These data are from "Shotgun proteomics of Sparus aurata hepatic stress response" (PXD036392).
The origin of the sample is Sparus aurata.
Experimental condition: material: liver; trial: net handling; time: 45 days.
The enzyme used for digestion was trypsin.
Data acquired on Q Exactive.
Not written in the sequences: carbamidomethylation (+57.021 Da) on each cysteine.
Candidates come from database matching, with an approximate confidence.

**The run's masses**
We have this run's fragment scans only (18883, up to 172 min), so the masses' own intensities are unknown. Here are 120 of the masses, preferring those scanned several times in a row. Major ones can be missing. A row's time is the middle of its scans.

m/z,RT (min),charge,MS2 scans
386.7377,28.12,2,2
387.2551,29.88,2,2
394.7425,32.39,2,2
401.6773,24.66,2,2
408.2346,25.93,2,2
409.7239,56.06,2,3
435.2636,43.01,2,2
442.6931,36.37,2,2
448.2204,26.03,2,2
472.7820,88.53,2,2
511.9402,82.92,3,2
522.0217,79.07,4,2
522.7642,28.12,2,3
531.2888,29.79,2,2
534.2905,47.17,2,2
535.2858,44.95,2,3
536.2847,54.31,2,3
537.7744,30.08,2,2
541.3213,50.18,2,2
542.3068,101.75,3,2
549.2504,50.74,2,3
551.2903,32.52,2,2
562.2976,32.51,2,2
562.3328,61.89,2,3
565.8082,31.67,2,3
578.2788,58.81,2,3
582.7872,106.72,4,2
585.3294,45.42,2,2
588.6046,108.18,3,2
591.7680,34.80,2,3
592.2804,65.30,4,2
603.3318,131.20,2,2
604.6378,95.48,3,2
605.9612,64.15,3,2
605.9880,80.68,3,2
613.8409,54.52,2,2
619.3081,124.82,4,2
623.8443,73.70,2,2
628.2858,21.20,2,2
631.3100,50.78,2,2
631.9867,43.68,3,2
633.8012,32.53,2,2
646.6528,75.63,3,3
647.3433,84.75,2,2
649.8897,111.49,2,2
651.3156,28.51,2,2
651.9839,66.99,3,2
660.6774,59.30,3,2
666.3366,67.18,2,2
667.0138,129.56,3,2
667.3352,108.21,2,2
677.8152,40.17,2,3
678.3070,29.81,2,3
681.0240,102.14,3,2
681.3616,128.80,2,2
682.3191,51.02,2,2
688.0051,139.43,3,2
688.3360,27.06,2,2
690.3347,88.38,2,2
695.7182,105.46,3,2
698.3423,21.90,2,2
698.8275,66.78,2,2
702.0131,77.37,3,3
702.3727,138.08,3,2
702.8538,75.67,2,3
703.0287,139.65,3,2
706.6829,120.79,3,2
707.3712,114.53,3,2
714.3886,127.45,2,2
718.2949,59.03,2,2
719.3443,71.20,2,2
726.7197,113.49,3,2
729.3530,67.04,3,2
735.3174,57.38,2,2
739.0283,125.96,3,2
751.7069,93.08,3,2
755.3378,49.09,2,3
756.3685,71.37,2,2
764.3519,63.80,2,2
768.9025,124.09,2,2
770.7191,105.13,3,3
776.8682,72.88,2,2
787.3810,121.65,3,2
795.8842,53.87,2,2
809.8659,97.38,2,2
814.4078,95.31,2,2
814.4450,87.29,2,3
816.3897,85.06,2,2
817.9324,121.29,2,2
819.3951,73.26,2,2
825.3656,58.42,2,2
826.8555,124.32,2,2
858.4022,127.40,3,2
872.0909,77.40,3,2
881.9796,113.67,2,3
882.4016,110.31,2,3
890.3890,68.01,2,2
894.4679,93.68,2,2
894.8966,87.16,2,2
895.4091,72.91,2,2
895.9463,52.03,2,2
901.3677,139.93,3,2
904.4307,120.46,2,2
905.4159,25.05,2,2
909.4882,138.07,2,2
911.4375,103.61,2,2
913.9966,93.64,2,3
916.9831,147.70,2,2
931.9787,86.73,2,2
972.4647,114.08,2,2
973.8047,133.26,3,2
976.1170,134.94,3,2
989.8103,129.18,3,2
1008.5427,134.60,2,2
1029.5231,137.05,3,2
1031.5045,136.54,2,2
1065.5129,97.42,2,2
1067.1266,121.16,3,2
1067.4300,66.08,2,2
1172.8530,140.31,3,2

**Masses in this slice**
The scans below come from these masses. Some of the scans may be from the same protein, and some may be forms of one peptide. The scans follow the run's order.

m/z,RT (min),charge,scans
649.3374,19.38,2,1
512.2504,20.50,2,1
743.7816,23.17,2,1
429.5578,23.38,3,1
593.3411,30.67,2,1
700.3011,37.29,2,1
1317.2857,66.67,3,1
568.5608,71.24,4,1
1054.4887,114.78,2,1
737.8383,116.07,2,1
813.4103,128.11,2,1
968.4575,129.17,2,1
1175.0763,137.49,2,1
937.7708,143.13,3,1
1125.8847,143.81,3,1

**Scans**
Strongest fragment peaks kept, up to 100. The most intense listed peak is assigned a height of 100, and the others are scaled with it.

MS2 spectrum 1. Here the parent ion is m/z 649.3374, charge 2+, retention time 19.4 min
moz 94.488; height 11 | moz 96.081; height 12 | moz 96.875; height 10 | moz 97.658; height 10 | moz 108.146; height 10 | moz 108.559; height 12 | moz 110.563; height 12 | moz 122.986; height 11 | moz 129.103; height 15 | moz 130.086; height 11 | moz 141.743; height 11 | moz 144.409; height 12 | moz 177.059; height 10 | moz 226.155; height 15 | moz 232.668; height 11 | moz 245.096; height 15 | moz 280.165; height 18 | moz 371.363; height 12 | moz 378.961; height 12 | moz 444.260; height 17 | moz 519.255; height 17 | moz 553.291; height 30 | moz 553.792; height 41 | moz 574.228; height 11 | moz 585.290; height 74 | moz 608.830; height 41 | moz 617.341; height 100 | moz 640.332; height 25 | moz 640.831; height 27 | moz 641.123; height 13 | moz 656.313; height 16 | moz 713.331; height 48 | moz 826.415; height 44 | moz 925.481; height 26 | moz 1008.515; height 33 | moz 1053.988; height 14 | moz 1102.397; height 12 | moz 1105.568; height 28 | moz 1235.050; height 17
Fragment ions: 519.255 [y5]; 656.313 [y6]; 713.331 [y7]; 826.415 [y8]; 925.481 [y9]; 585.290 [y11^2]; 226.155 [b2]; 1105.568 [y11-CH4SO]; 553.291 [y11-CH4SO^2]; 617.341 [precursor-CH4SO^2]; 640.332 [precursor-H2O^2]; 640.831 [precursor-NH3^2]
Sequences that fit:
1) KPM(+15.99)VLGHEASGR	almost certain, 99%
Protein: Sorbitol dehydrogenase (SORD, A0A671VAM2)

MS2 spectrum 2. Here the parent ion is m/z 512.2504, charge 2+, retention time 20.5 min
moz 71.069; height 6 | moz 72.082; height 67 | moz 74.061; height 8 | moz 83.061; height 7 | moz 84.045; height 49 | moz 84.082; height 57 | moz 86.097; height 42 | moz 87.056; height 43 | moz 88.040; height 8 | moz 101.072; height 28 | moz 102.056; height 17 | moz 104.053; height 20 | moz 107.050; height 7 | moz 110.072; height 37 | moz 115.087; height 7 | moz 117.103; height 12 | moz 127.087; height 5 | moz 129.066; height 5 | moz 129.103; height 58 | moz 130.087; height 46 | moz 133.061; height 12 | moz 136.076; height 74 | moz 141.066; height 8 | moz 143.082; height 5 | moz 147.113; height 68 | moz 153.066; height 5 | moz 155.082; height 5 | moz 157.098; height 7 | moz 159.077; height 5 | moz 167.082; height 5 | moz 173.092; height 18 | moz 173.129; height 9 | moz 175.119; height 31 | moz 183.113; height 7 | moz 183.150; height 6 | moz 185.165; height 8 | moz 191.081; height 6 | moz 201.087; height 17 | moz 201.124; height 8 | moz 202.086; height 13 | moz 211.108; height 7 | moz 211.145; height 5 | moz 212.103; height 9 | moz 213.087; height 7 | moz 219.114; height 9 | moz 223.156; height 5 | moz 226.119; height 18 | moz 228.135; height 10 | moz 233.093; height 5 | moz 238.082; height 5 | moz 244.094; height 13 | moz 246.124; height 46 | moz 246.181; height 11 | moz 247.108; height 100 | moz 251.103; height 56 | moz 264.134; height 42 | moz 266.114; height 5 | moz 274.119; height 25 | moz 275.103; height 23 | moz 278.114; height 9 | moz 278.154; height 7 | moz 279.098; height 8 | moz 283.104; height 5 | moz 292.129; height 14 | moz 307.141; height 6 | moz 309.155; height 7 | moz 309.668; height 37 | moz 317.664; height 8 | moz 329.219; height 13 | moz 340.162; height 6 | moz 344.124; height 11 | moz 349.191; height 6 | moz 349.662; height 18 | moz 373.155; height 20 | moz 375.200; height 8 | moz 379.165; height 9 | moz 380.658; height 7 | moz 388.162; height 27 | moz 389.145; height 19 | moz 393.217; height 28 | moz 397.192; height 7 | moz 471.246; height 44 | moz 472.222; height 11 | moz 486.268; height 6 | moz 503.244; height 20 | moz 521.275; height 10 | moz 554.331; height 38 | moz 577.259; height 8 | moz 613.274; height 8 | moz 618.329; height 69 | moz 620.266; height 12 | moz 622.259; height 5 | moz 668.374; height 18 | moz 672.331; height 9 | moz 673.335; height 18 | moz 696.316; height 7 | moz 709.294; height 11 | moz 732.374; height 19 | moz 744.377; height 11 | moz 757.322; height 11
Fragment ions: 147.113 [y1]; 246.181 [y2]; 393.217 [y3]; 521.275 [y4]; 618.329 [y5]; 309.668 [y5^2]; 732.374 [y6]; 292.129 [b2]; 129.103 [y1-H2O]; 130.087 [y1-NH3]; 329.219 [y3-CH4SO]; 554.331 [y5-CH4SO]; 668.374 [y6-CH4SO]; 274.119 [b2-H2O]; 275.103 [b2-NH3]; 388.162 [b3-H2O]; 389.145 [b3-NH3]; 613.274 [b5-H2O]; 101.072 [a1]; 264.134 [a2]; 503.244 [precursor-H2O^2]; 340.162 [internal-NPQ]; 373.155 [internal-PQM(+15.99)]; 472.222 [internal-PQM(+15.99)V]; 72.082 [Imm-V]; 84.045 [Imm-Q-NH3]; 84.082 [Imm-K-NH3]; 87.056 [Imm-N]; 104.053 [Imm-M]; 136.076 [Imm-Y]
Sequences that fit:
1) QYNPQM(+15.99)VK	almost certain, 99%
Protein: Hypoxanthine phosphoribosyltransferase (HPRT1, A0A671X0N9)

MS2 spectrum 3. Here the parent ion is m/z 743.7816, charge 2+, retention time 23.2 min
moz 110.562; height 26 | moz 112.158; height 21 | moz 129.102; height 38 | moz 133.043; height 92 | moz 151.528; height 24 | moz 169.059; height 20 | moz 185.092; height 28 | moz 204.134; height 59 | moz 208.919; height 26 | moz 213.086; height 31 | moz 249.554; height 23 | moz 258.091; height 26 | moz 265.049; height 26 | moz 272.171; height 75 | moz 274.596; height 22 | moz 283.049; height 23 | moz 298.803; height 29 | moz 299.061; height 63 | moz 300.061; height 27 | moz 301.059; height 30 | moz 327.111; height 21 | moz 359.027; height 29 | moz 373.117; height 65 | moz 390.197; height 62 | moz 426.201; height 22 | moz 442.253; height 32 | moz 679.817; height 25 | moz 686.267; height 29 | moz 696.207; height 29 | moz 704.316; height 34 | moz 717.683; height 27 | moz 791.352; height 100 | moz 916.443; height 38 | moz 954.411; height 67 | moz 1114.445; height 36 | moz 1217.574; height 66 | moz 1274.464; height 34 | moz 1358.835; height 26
Fragment ions: 204.134 [y2]; 390.197 [y4]; 704.316 [y7]; 791.352 [y8]; 954.411 [y9]; 1114.445 [y10]; 1274.464 [y11]; 686.267 [y12^2]; 213.086 [b2]; 373.117 [b3]; 696.207 [b5]; 129.102 [y1-H2O]; 185.092 [a2]; 133.043 [Imm-C(cam)]
Sequences that fit:
1) DPCCYSANEGEGK	almost certain, 99%
Protein: Disintegrin and metalloproteinase domain-containing protein 10 (adam10a, A0A671Y6J8)

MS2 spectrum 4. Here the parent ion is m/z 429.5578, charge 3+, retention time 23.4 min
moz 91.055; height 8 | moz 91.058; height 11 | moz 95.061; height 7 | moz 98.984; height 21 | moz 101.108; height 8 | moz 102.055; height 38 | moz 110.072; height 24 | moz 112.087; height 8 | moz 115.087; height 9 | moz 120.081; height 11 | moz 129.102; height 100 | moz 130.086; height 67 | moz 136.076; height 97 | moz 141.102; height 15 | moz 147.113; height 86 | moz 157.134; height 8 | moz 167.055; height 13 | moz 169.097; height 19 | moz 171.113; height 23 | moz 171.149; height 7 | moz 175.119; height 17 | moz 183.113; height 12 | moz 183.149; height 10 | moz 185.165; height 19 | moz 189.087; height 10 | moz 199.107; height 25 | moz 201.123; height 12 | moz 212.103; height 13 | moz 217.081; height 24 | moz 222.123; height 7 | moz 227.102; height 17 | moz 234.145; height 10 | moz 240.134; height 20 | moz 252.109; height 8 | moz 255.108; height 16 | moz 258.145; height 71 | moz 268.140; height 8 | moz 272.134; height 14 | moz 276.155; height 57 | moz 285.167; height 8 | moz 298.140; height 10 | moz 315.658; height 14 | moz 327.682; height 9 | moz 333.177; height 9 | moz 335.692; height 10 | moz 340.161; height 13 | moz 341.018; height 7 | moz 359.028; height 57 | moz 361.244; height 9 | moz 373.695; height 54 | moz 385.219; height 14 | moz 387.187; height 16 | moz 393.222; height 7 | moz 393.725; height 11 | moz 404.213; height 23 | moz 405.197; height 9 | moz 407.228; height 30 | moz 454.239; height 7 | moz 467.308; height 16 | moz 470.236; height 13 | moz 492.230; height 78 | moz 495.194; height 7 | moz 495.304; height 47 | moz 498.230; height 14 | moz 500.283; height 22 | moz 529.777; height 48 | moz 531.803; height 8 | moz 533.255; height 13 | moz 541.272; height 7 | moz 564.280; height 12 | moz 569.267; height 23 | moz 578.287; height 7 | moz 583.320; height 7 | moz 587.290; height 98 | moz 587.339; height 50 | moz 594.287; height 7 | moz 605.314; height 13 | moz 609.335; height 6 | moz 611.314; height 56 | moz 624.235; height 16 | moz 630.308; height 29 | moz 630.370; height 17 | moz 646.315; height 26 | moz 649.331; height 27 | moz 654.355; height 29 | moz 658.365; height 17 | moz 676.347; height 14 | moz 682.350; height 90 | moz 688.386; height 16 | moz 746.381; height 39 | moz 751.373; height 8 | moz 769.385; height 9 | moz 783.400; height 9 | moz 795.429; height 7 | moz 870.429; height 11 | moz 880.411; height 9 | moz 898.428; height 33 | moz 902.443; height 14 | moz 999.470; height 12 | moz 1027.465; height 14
Fragment ions: 147.113 [y1]; 276.155 [y2]; 405.197 [y3]; 492.230 [y4]; 605.314 [y5]; 676.347 [y6]; 902.443 [y8]; 529.777 [y9^2]; 587.290 [y10^2]; 385.219 [b3]; 611.314 [b5]; 682.350 [b6]; 795.429 [b7]; 129.102 [y1-H2O]; 130.086 [y1-NH3]; 258.145 [y2-H2O]; 387.187 [y3-H2O]; 578.287 [y10-H2O^2]; 594.287 [b5-NH3]; 201.123 [a2]; 583.320 [a5]; 654.355 [a6]; 298.140 [internal-PEA]; 454.239 [internal-RPEA]; 498.230 [internal-DRPE]; 101.108 [Imm-K]; 102.055 [Imm-E]; 112.087 [Imm-R-NH3]
Sequences that fit:
1) IDRPEAISEEK	almost certain, 99%
Protein: small monomeric GTPase (sar1b, A0A671XXS5)
Probable co-eluting peptide: QRPLYPEAGEK, 3+, precursor 429.89. Ions: 285.167 [b2]; 333.177 [y3]; 404.213 [y4]; 495.304 [b4]; 533.255 [y5]; 630.308 [y6]; 658.365 [b5]

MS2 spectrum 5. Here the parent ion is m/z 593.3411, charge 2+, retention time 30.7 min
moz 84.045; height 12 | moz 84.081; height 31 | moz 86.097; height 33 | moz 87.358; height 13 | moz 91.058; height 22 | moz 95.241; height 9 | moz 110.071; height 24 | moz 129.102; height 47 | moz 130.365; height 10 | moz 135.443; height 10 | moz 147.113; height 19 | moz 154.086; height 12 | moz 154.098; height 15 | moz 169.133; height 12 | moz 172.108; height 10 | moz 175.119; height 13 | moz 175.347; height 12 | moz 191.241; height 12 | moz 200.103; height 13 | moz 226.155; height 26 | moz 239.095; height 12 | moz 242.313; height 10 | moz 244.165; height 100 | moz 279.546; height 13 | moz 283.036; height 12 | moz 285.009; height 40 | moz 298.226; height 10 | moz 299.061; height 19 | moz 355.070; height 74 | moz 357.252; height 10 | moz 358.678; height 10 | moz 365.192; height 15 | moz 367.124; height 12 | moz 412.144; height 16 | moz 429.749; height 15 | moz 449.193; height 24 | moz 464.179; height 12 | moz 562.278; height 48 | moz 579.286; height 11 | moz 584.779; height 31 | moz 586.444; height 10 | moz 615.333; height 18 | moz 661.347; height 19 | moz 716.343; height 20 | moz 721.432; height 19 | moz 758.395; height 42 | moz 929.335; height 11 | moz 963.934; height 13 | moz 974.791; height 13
Fragment ions: 147.113 [y1]; 244.165 [y2]; 357.252 [y3]; 721.432 [y6]; 429.749 [y7^2]; 579.286 [b5]; 716.343 [b6]; 358.678 [b6^2]; 129.102 [y1-H2O]; 226.155 [y2-H2O]; 365.192 [internal-IHN]; 84.081 [Imm-K-NH3]; 86.097 [Imm-L/I]; 110.071 [Imm-H]
Sequences that fit:
1) VDIHNHILPK	almost certain, 99%
Protein: 2-amino-3-carboxymuconate-6-semialdehyde decarboxylase (ACMSD, A0A671VSR5)
Probable co-eluting peptide: QADNPVLNCR, 2+, precursor 593.78. Ions: 175.119 [y1]; 200.103 [b2]; 449.193 [y3]; 562.278 [y4]; 661.347 [y5]; 758.395 [y6]

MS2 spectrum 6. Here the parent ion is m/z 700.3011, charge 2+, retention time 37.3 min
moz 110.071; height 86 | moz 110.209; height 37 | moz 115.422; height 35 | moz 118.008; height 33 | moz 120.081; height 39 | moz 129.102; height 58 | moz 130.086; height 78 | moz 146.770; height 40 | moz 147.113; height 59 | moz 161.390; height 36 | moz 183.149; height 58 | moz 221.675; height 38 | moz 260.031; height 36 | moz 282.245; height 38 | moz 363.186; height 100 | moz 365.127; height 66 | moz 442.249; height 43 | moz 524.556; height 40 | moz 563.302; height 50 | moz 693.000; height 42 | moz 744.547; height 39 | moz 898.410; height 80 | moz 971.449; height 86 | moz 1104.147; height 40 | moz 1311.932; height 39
Fragment ions: 147.113 [y1]; 363.186 [y3]; 563.302 [y5]; 898.410 [y8]; 365.127 [b3]; 129.102 [y1-H2O]; 130.086 [y1-NH3]; 110.071 [Imm-H]; 120.081 [Imm-F]
Sequences that fit:
1) CGFHGYDSISEK	highly likely, 90%
Protein: Ketohexokinase (KHK, A0A671UQB6)

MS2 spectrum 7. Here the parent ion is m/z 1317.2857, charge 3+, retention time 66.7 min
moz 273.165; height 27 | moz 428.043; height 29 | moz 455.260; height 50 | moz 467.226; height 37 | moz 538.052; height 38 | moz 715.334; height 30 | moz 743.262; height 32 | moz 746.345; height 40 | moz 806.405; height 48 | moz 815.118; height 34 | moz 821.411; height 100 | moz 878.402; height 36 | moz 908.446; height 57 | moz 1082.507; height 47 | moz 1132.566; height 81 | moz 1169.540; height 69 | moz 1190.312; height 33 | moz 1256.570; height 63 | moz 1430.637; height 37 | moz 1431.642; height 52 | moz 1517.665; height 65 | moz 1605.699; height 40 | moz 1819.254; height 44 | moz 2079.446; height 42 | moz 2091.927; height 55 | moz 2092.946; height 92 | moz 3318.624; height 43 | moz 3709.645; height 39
Fragment ions: 467.226 [y3]; 821.411 [y7]; 908.446 [y8]; 1082.507 [y10]; 1169.540 [y11]; 1256.570 [y12]; 1430.637 [y14]; 1517.665 [y15]; 2091.927 [y21]; 806.405 [b7]; 1132.566 [b11]; 1431.642 [y14 13C]; 2092.946 [y21 13C]
Sequences that fit:
1) LTGQDYKPGTAPPISSSSAPSTTTSSSSSSSSSPSGLYER	highly likely, 90%
Protein: Bifunctional glutamate/proline--tRNA ligase (EPRS1, A0A671YUF6)

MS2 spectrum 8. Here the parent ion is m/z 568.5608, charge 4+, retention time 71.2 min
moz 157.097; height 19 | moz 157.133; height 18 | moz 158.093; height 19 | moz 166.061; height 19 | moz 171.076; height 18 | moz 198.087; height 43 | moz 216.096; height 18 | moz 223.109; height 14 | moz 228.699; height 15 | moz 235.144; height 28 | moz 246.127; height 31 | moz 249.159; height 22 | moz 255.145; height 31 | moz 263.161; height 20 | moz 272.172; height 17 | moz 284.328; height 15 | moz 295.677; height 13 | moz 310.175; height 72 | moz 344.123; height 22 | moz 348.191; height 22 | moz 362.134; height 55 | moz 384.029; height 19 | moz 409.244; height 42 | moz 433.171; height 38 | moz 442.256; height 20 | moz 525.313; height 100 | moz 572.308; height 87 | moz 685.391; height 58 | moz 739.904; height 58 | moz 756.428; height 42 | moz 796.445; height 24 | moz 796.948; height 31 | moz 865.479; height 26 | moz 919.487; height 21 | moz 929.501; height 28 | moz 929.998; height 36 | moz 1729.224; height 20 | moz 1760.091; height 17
Fragment ions: 272.172 [y2]; 525.313 [y5]; 263.161 [y5^2]; 739.904 [y14^2]; 796.445 [y15^2]; 929.501 [y17^2]; 157.097 [b2]; 158.093 [y1-NH3]; 255.145 [y2-NH3]; 198.087 [internal-GSA-H2O]; 216.096 [internal-GSA]; 796.948 [y15^2 13C]; 929.998 [y17^2 13C]
Sequences that fit:
1) VGSAVEHLNVGDRVAIEPGVPR	highly likely, 90%
Protein: Sorbitol dehydrogenase (SORD, A0A671VAM2)

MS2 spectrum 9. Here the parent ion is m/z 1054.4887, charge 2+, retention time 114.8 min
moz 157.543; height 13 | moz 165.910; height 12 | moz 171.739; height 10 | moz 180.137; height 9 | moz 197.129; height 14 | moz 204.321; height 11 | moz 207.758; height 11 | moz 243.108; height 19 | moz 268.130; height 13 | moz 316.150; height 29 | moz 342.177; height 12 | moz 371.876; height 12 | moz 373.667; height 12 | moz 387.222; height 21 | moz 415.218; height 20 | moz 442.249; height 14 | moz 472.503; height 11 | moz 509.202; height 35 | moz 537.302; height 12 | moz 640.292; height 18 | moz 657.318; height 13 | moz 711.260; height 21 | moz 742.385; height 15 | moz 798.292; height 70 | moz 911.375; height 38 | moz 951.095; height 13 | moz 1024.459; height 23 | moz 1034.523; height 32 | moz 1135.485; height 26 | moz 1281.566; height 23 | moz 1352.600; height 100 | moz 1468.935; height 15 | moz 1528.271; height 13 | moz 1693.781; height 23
Fragment ions: 509.202 [y4]; 711.260 [y6]; 798.292 [y7]; 911.375 [y8]; 1024.459 [y9]; 1281.566 [y11]; 1352.600 [y12]; 1693.781 [y15]; 316.150 [b3]; 415.218 [b4]; 657.318 [b6]; 1135.485 [y10-NH3]; 640.292 [b6-NH3]; 387.222 [a4]; 243.108 [internal-NQ]; 342.177 [internal-VNQ]
Sequences that fit:
1) VTDVNQVAEQLLSSDSCDK	highly likely, 90%
Protein: Spectrin beta chain (SPTBN2, A0A671YL93)

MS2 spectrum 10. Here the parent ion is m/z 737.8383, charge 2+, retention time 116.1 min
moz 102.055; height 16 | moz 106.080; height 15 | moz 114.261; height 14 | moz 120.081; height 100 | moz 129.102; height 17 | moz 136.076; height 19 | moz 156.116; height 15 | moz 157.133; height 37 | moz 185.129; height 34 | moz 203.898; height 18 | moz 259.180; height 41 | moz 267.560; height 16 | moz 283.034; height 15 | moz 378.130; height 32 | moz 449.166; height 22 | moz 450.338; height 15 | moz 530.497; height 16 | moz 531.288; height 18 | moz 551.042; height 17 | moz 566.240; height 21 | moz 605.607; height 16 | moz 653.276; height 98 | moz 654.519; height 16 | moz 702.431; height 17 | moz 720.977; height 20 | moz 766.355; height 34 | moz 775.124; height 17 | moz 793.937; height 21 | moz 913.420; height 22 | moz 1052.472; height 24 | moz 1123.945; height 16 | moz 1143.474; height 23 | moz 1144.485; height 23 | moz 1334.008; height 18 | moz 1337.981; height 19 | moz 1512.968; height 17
Fragment ions: 566.240 [y4]; 653.276 [y5]; 766.355 [y6]; 913.420 [y7]; 1143.474 [y9]; 185.129 [b2]; 129.102 [y1-H2O]; 157.133 [a2]; 378.130 [internal-FDD]; 449.166 [internal-AFDD]; 120.081 [Imm-F]; 1144.485 [y9 13C]
Sequences that fit:
1) IAFDDFISCCVK	almost certain, 99%
Protein: Sorcin-like (sri, A0A671VHP1)

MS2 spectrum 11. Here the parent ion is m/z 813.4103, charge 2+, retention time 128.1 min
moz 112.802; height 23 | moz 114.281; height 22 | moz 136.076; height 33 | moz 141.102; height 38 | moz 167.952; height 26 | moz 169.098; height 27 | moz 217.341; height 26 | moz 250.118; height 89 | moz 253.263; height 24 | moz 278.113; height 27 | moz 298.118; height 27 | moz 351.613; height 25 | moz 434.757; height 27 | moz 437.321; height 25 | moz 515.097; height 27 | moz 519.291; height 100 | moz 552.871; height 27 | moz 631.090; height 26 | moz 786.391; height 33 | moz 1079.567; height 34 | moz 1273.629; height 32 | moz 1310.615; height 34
Fragment ions: 519.291 [y4]; 1079.567 [y8]; 278.113 [b2]; 250.118 [a2]; 136.076 [Imm-Y]
Sequences that fit:
1) NYPATFWLNPQFK	highly likely, 90%
Protein: Calpain-1 catalytic subunit (CAPN1, A0A671V5F1)

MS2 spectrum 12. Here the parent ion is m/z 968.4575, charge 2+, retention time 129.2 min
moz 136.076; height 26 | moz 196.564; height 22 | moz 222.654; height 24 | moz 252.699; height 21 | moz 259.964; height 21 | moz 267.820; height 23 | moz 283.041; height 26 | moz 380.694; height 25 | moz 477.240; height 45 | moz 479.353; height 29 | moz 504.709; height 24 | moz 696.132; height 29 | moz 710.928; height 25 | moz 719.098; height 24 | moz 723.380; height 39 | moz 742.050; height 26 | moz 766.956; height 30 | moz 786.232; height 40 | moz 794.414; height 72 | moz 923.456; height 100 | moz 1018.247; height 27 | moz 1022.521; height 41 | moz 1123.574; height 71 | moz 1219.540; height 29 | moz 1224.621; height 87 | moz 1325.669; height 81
Fragment ions: 477.240 [y5]; 723.380 [y7]; 794.414 [y8]; 923.456 [y9]; 1022.521 [y10]; 1123.574 [y11]; 1224.621 [y12]; 1325.669 [y13]; 136.076 [Imm-Y]
Sequences that fit:
1) FAGGDYTTTVEAFVSASGR	highly likely, 90%
Protein: Bifunctional glutamate/proline--tRNA ligase (EPRS1, A0A671YUF6)

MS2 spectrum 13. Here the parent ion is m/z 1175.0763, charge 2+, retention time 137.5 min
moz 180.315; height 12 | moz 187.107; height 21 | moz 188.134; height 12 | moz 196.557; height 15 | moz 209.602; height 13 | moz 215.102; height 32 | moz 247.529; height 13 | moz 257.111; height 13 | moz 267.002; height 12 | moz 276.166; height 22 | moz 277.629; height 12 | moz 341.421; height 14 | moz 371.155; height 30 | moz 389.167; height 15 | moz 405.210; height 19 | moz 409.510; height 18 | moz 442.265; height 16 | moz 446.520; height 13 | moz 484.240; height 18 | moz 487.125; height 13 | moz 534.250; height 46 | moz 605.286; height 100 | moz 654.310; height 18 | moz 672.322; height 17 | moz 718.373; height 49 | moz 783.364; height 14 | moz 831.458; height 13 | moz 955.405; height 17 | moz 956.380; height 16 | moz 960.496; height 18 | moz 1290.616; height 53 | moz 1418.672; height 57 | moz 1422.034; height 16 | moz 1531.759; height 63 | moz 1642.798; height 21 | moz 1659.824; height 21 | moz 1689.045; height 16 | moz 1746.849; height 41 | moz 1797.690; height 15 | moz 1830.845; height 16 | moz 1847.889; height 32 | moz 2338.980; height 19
Fragment ions: 276.166 [y2]; 405.210 [y3]; 534.250 [y4]; 605.286 [y5]; 718.373 [y6]; 831.458 [y7]; 960.496 [y8]; 1290.616 [y11]; 1418.672 [y12]; 1531.759 [y13]; 1659.824 [y14]; 1746.849 [y15]; 1847.889 [y16]; 215.102 [b2]; 389.167 [b4]; 1642.798 [y14-NH3]; 371.155 [b4-H2O]; 484.240 [b5-H2O]; 672.322 [b7-H2O]; 187.107 [a2]
Sequences that fit:
1) DVSSLTSQLQDSQELLAEETR	almost certain, 99%
Protein: Myosin, heavy chain 11a, smooth muscle (MYH11, A0A671WGG3)

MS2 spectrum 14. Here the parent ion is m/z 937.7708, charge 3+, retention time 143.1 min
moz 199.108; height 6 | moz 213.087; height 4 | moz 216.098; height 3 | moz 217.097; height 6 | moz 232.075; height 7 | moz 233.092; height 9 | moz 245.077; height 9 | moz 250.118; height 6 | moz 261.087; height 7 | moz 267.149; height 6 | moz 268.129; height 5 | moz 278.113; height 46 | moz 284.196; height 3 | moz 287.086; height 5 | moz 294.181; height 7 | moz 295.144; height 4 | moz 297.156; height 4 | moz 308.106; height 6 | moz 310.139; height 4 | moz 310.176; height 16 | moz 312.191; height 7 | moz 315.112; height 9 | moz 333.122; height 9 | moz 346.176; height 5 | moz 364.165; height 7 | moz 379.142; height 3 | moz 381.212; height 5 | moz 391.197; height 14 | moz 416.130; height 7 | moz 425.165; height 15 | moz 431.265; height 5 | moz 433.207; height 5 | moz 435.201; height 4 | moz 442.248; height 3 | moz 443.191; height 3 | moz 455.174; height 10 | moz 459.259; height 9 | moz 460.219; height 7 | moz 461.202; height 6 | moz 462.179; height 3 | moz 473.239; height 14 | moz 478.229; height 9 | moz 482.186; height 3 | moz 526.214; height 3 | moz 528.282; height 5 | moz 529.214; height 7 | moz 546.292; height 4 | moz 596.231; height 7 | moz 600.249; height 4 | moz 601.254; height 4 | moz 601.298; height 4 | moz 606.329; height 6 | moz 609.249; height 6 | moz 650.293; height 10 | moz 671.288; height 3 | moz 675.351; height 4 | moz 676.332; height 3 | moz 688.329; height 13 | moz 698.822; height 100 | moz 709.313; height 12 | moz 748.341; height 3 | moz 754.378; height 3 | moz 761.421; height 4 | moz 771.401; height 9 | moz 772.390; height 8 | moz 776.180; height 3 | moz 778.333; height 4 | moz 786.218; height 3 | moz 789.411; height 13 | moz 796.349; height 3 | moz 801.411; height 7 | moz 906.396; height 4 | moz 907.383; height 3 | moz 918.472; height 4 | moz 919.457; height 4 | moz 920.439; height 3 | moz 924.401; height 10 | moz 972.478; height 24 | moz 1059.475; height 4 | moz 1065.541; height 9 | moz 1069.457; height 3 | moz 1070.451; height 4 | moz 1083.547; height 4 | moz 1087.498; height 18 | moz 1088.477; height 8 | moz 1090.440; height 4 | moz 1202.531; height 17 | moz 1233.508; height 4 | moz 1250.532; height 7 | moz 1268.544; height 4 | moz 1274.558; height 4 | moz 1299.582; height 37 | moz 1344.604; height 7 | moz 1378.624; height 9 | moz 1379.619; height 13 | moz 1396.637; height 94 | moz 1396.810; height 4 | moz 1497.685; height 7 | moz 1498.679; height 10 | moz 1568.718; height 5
Fragment ions: 310.176 [y2]; 473.239 [y3]; 601.298 [y4]; 688.329 [y5]; 801.411 [y6]; 972.478 [y8]; 1087.498 [y9]; 1202.531 [y10]; 1299.582 [y11]; 650.293 [y11^2]; 1396.637 [y12]; 698.822 [y12^2]; 1497.685 [y13]; 1568.718 [y14]; 278.113 [b2]; 391.197 [b3]; 478.229 [b4]; 676.332 [b6]; 789.411 [b7]; 1083.547 [b9]; 1378.624 [y12-H2O]; 1379.619 [y12-NH3]; 1059.475 [y18-H2O^2]; 261.087 [b2-NH3]; 460.219 [b4-H2O]; 461.202 [b4-NH3]; 771.401 [b7-H2O]; 772.390 [b7-NH3]; 918.472 [b8-H2O]; 919.457 [b8-NH3]; 1065.541 [b9-H2O]; 250.118 [a2]; 761.421 [a7]; 199.108 [internal-PT]; 213.087 [internal-PD]; 216.098 [internal-SQ]; 232.075 [internal-CA]; 267.149 [internal-FF-CO]; 294.181 [internal-PTI-H2O]; 295.144 [internal-FF]; 308.106 [internal-FC]; 310.139 [internal-PPD]; 312.191 [internal-PTI]; 315.112 [internal-CAT-H2O]; 333.122 [internal-CAT]; 379.142 [internal-FCA]; 425.165 [internal-PPDD]; 455.174 [internal-FFC]; 459.259 [internal-PTIF]; 482.186 [internal-PPDDG]; 526.214 [internal-FFCA]; 596.231 [internal-PPDDGN]; 606.329 [internal-PTIFF]; 1498.679 [y13 13C]
Sequences that fit:
1) YNLSPTIFFCATPPDDGNLSQYYK	almost certain, 99%
Protein: Sorbitol dehydrogenase (SORD, A0A671VAM2)

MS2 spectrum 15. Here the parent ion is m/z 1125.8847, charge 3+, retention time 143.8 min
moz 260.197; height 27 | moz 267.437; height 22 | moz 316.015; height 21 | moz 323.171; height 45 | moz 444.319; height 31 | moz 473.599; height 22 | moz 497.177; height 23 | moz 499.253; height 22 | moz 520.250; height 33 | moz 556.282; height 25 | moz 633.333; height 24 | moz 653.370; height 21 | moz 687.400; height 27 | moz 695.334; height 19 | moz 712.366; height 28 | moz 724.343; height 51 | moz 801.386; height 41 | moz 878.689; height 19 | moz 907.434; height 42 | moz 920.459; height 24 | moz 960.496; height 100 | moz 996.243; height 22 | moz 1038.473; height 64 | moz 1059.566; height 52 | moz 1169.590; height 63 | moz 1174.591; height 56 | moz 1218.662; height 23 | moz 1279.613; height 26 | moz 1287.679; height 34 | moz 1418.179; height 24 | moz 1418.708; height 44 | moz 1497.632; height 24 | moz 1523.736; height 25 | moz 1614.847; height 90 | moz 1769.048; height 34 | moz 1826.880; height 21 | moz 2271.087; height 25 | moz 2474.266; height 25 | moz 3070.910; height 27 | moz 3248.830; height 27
Fragment ions: 260.197 [y2]; 444.319 [y4]; 687.400 [y6]; 960.496 [y9]; 1059.566 [y10]; 1174.591 [y11]; 1287.679 [y12]; 1418.708 [y13]; 1614.847 [y15]; 1169.590 [y21^2]; 907.434 [b9]; 1038.473 [b10]; 323.171 [internal-PPQ]; 556.282 [internal-PVMLD]; 724.343 [internal-PPQQCL]
Sequences that fit:
1) LALYTACGGMPPQQCLPVMLDVGTDNEALLK	highly likely, 90%
Protein: Malic enzyme (ME1, A0A671WEK4)

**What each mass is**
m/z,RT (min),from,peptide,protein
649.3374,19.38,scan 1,KPM(+15.99)VLGHEASGR,SORD
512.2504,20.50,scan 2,QYNPQM(+15.99)VK,HPRT1
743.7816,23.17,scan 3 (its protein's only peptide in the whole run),DPCCYSANEGEGK,adam10a (rests on one peptide)
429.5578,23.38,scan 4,IDRPEAISEEK,sar1b
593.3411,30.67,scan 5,VDIHNHILPK,ACMSD
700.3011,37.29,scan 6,CGFHGYDSISEK,KHK
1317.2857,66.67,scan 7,LTGQDYKPGTAPPISSSSAPSTTTSSSSSSSSSPSGLYER,EPRS1
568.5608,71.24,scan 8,VGSAVEHLNVGDRVAIEPGVPR,SORD
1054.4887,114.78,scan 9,VTDVNQVAEQLLSSDSCDK,SPTBN2
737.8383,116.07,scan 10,IAFDDFISCCVK,sri
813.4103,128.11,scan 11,NYPATFWLNPQFK,CAPN1
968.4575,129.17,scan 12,FAGGDYTTTVEAFVSASGR,EPRS1
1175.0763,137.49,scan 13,DVSSLTSQLQDSQELLAEETR,MYH11
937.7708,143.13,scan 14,YNLSPTIFFCATPPDDGNLSQYYK,SORD
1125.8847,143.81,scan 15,LALYTACGGMPPQQCLPVMLDVGTDNEALLK,ME1

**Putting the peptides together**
- Scans 1, 8 and 14: 3 peptides of Sorbitol dehydrogenase (SORD, A0A671VAM2). These scans cover residues 60-71, 75-96 and 107-130 of its 354 residues.
- Scans 7 and 12: 2 peptides of Bifunctional glutamate/proline--tRNA ligase (EPRS1, A0A671YUF6). These scans cover residues 873-912 and 1379-1397 of its 1675 residues.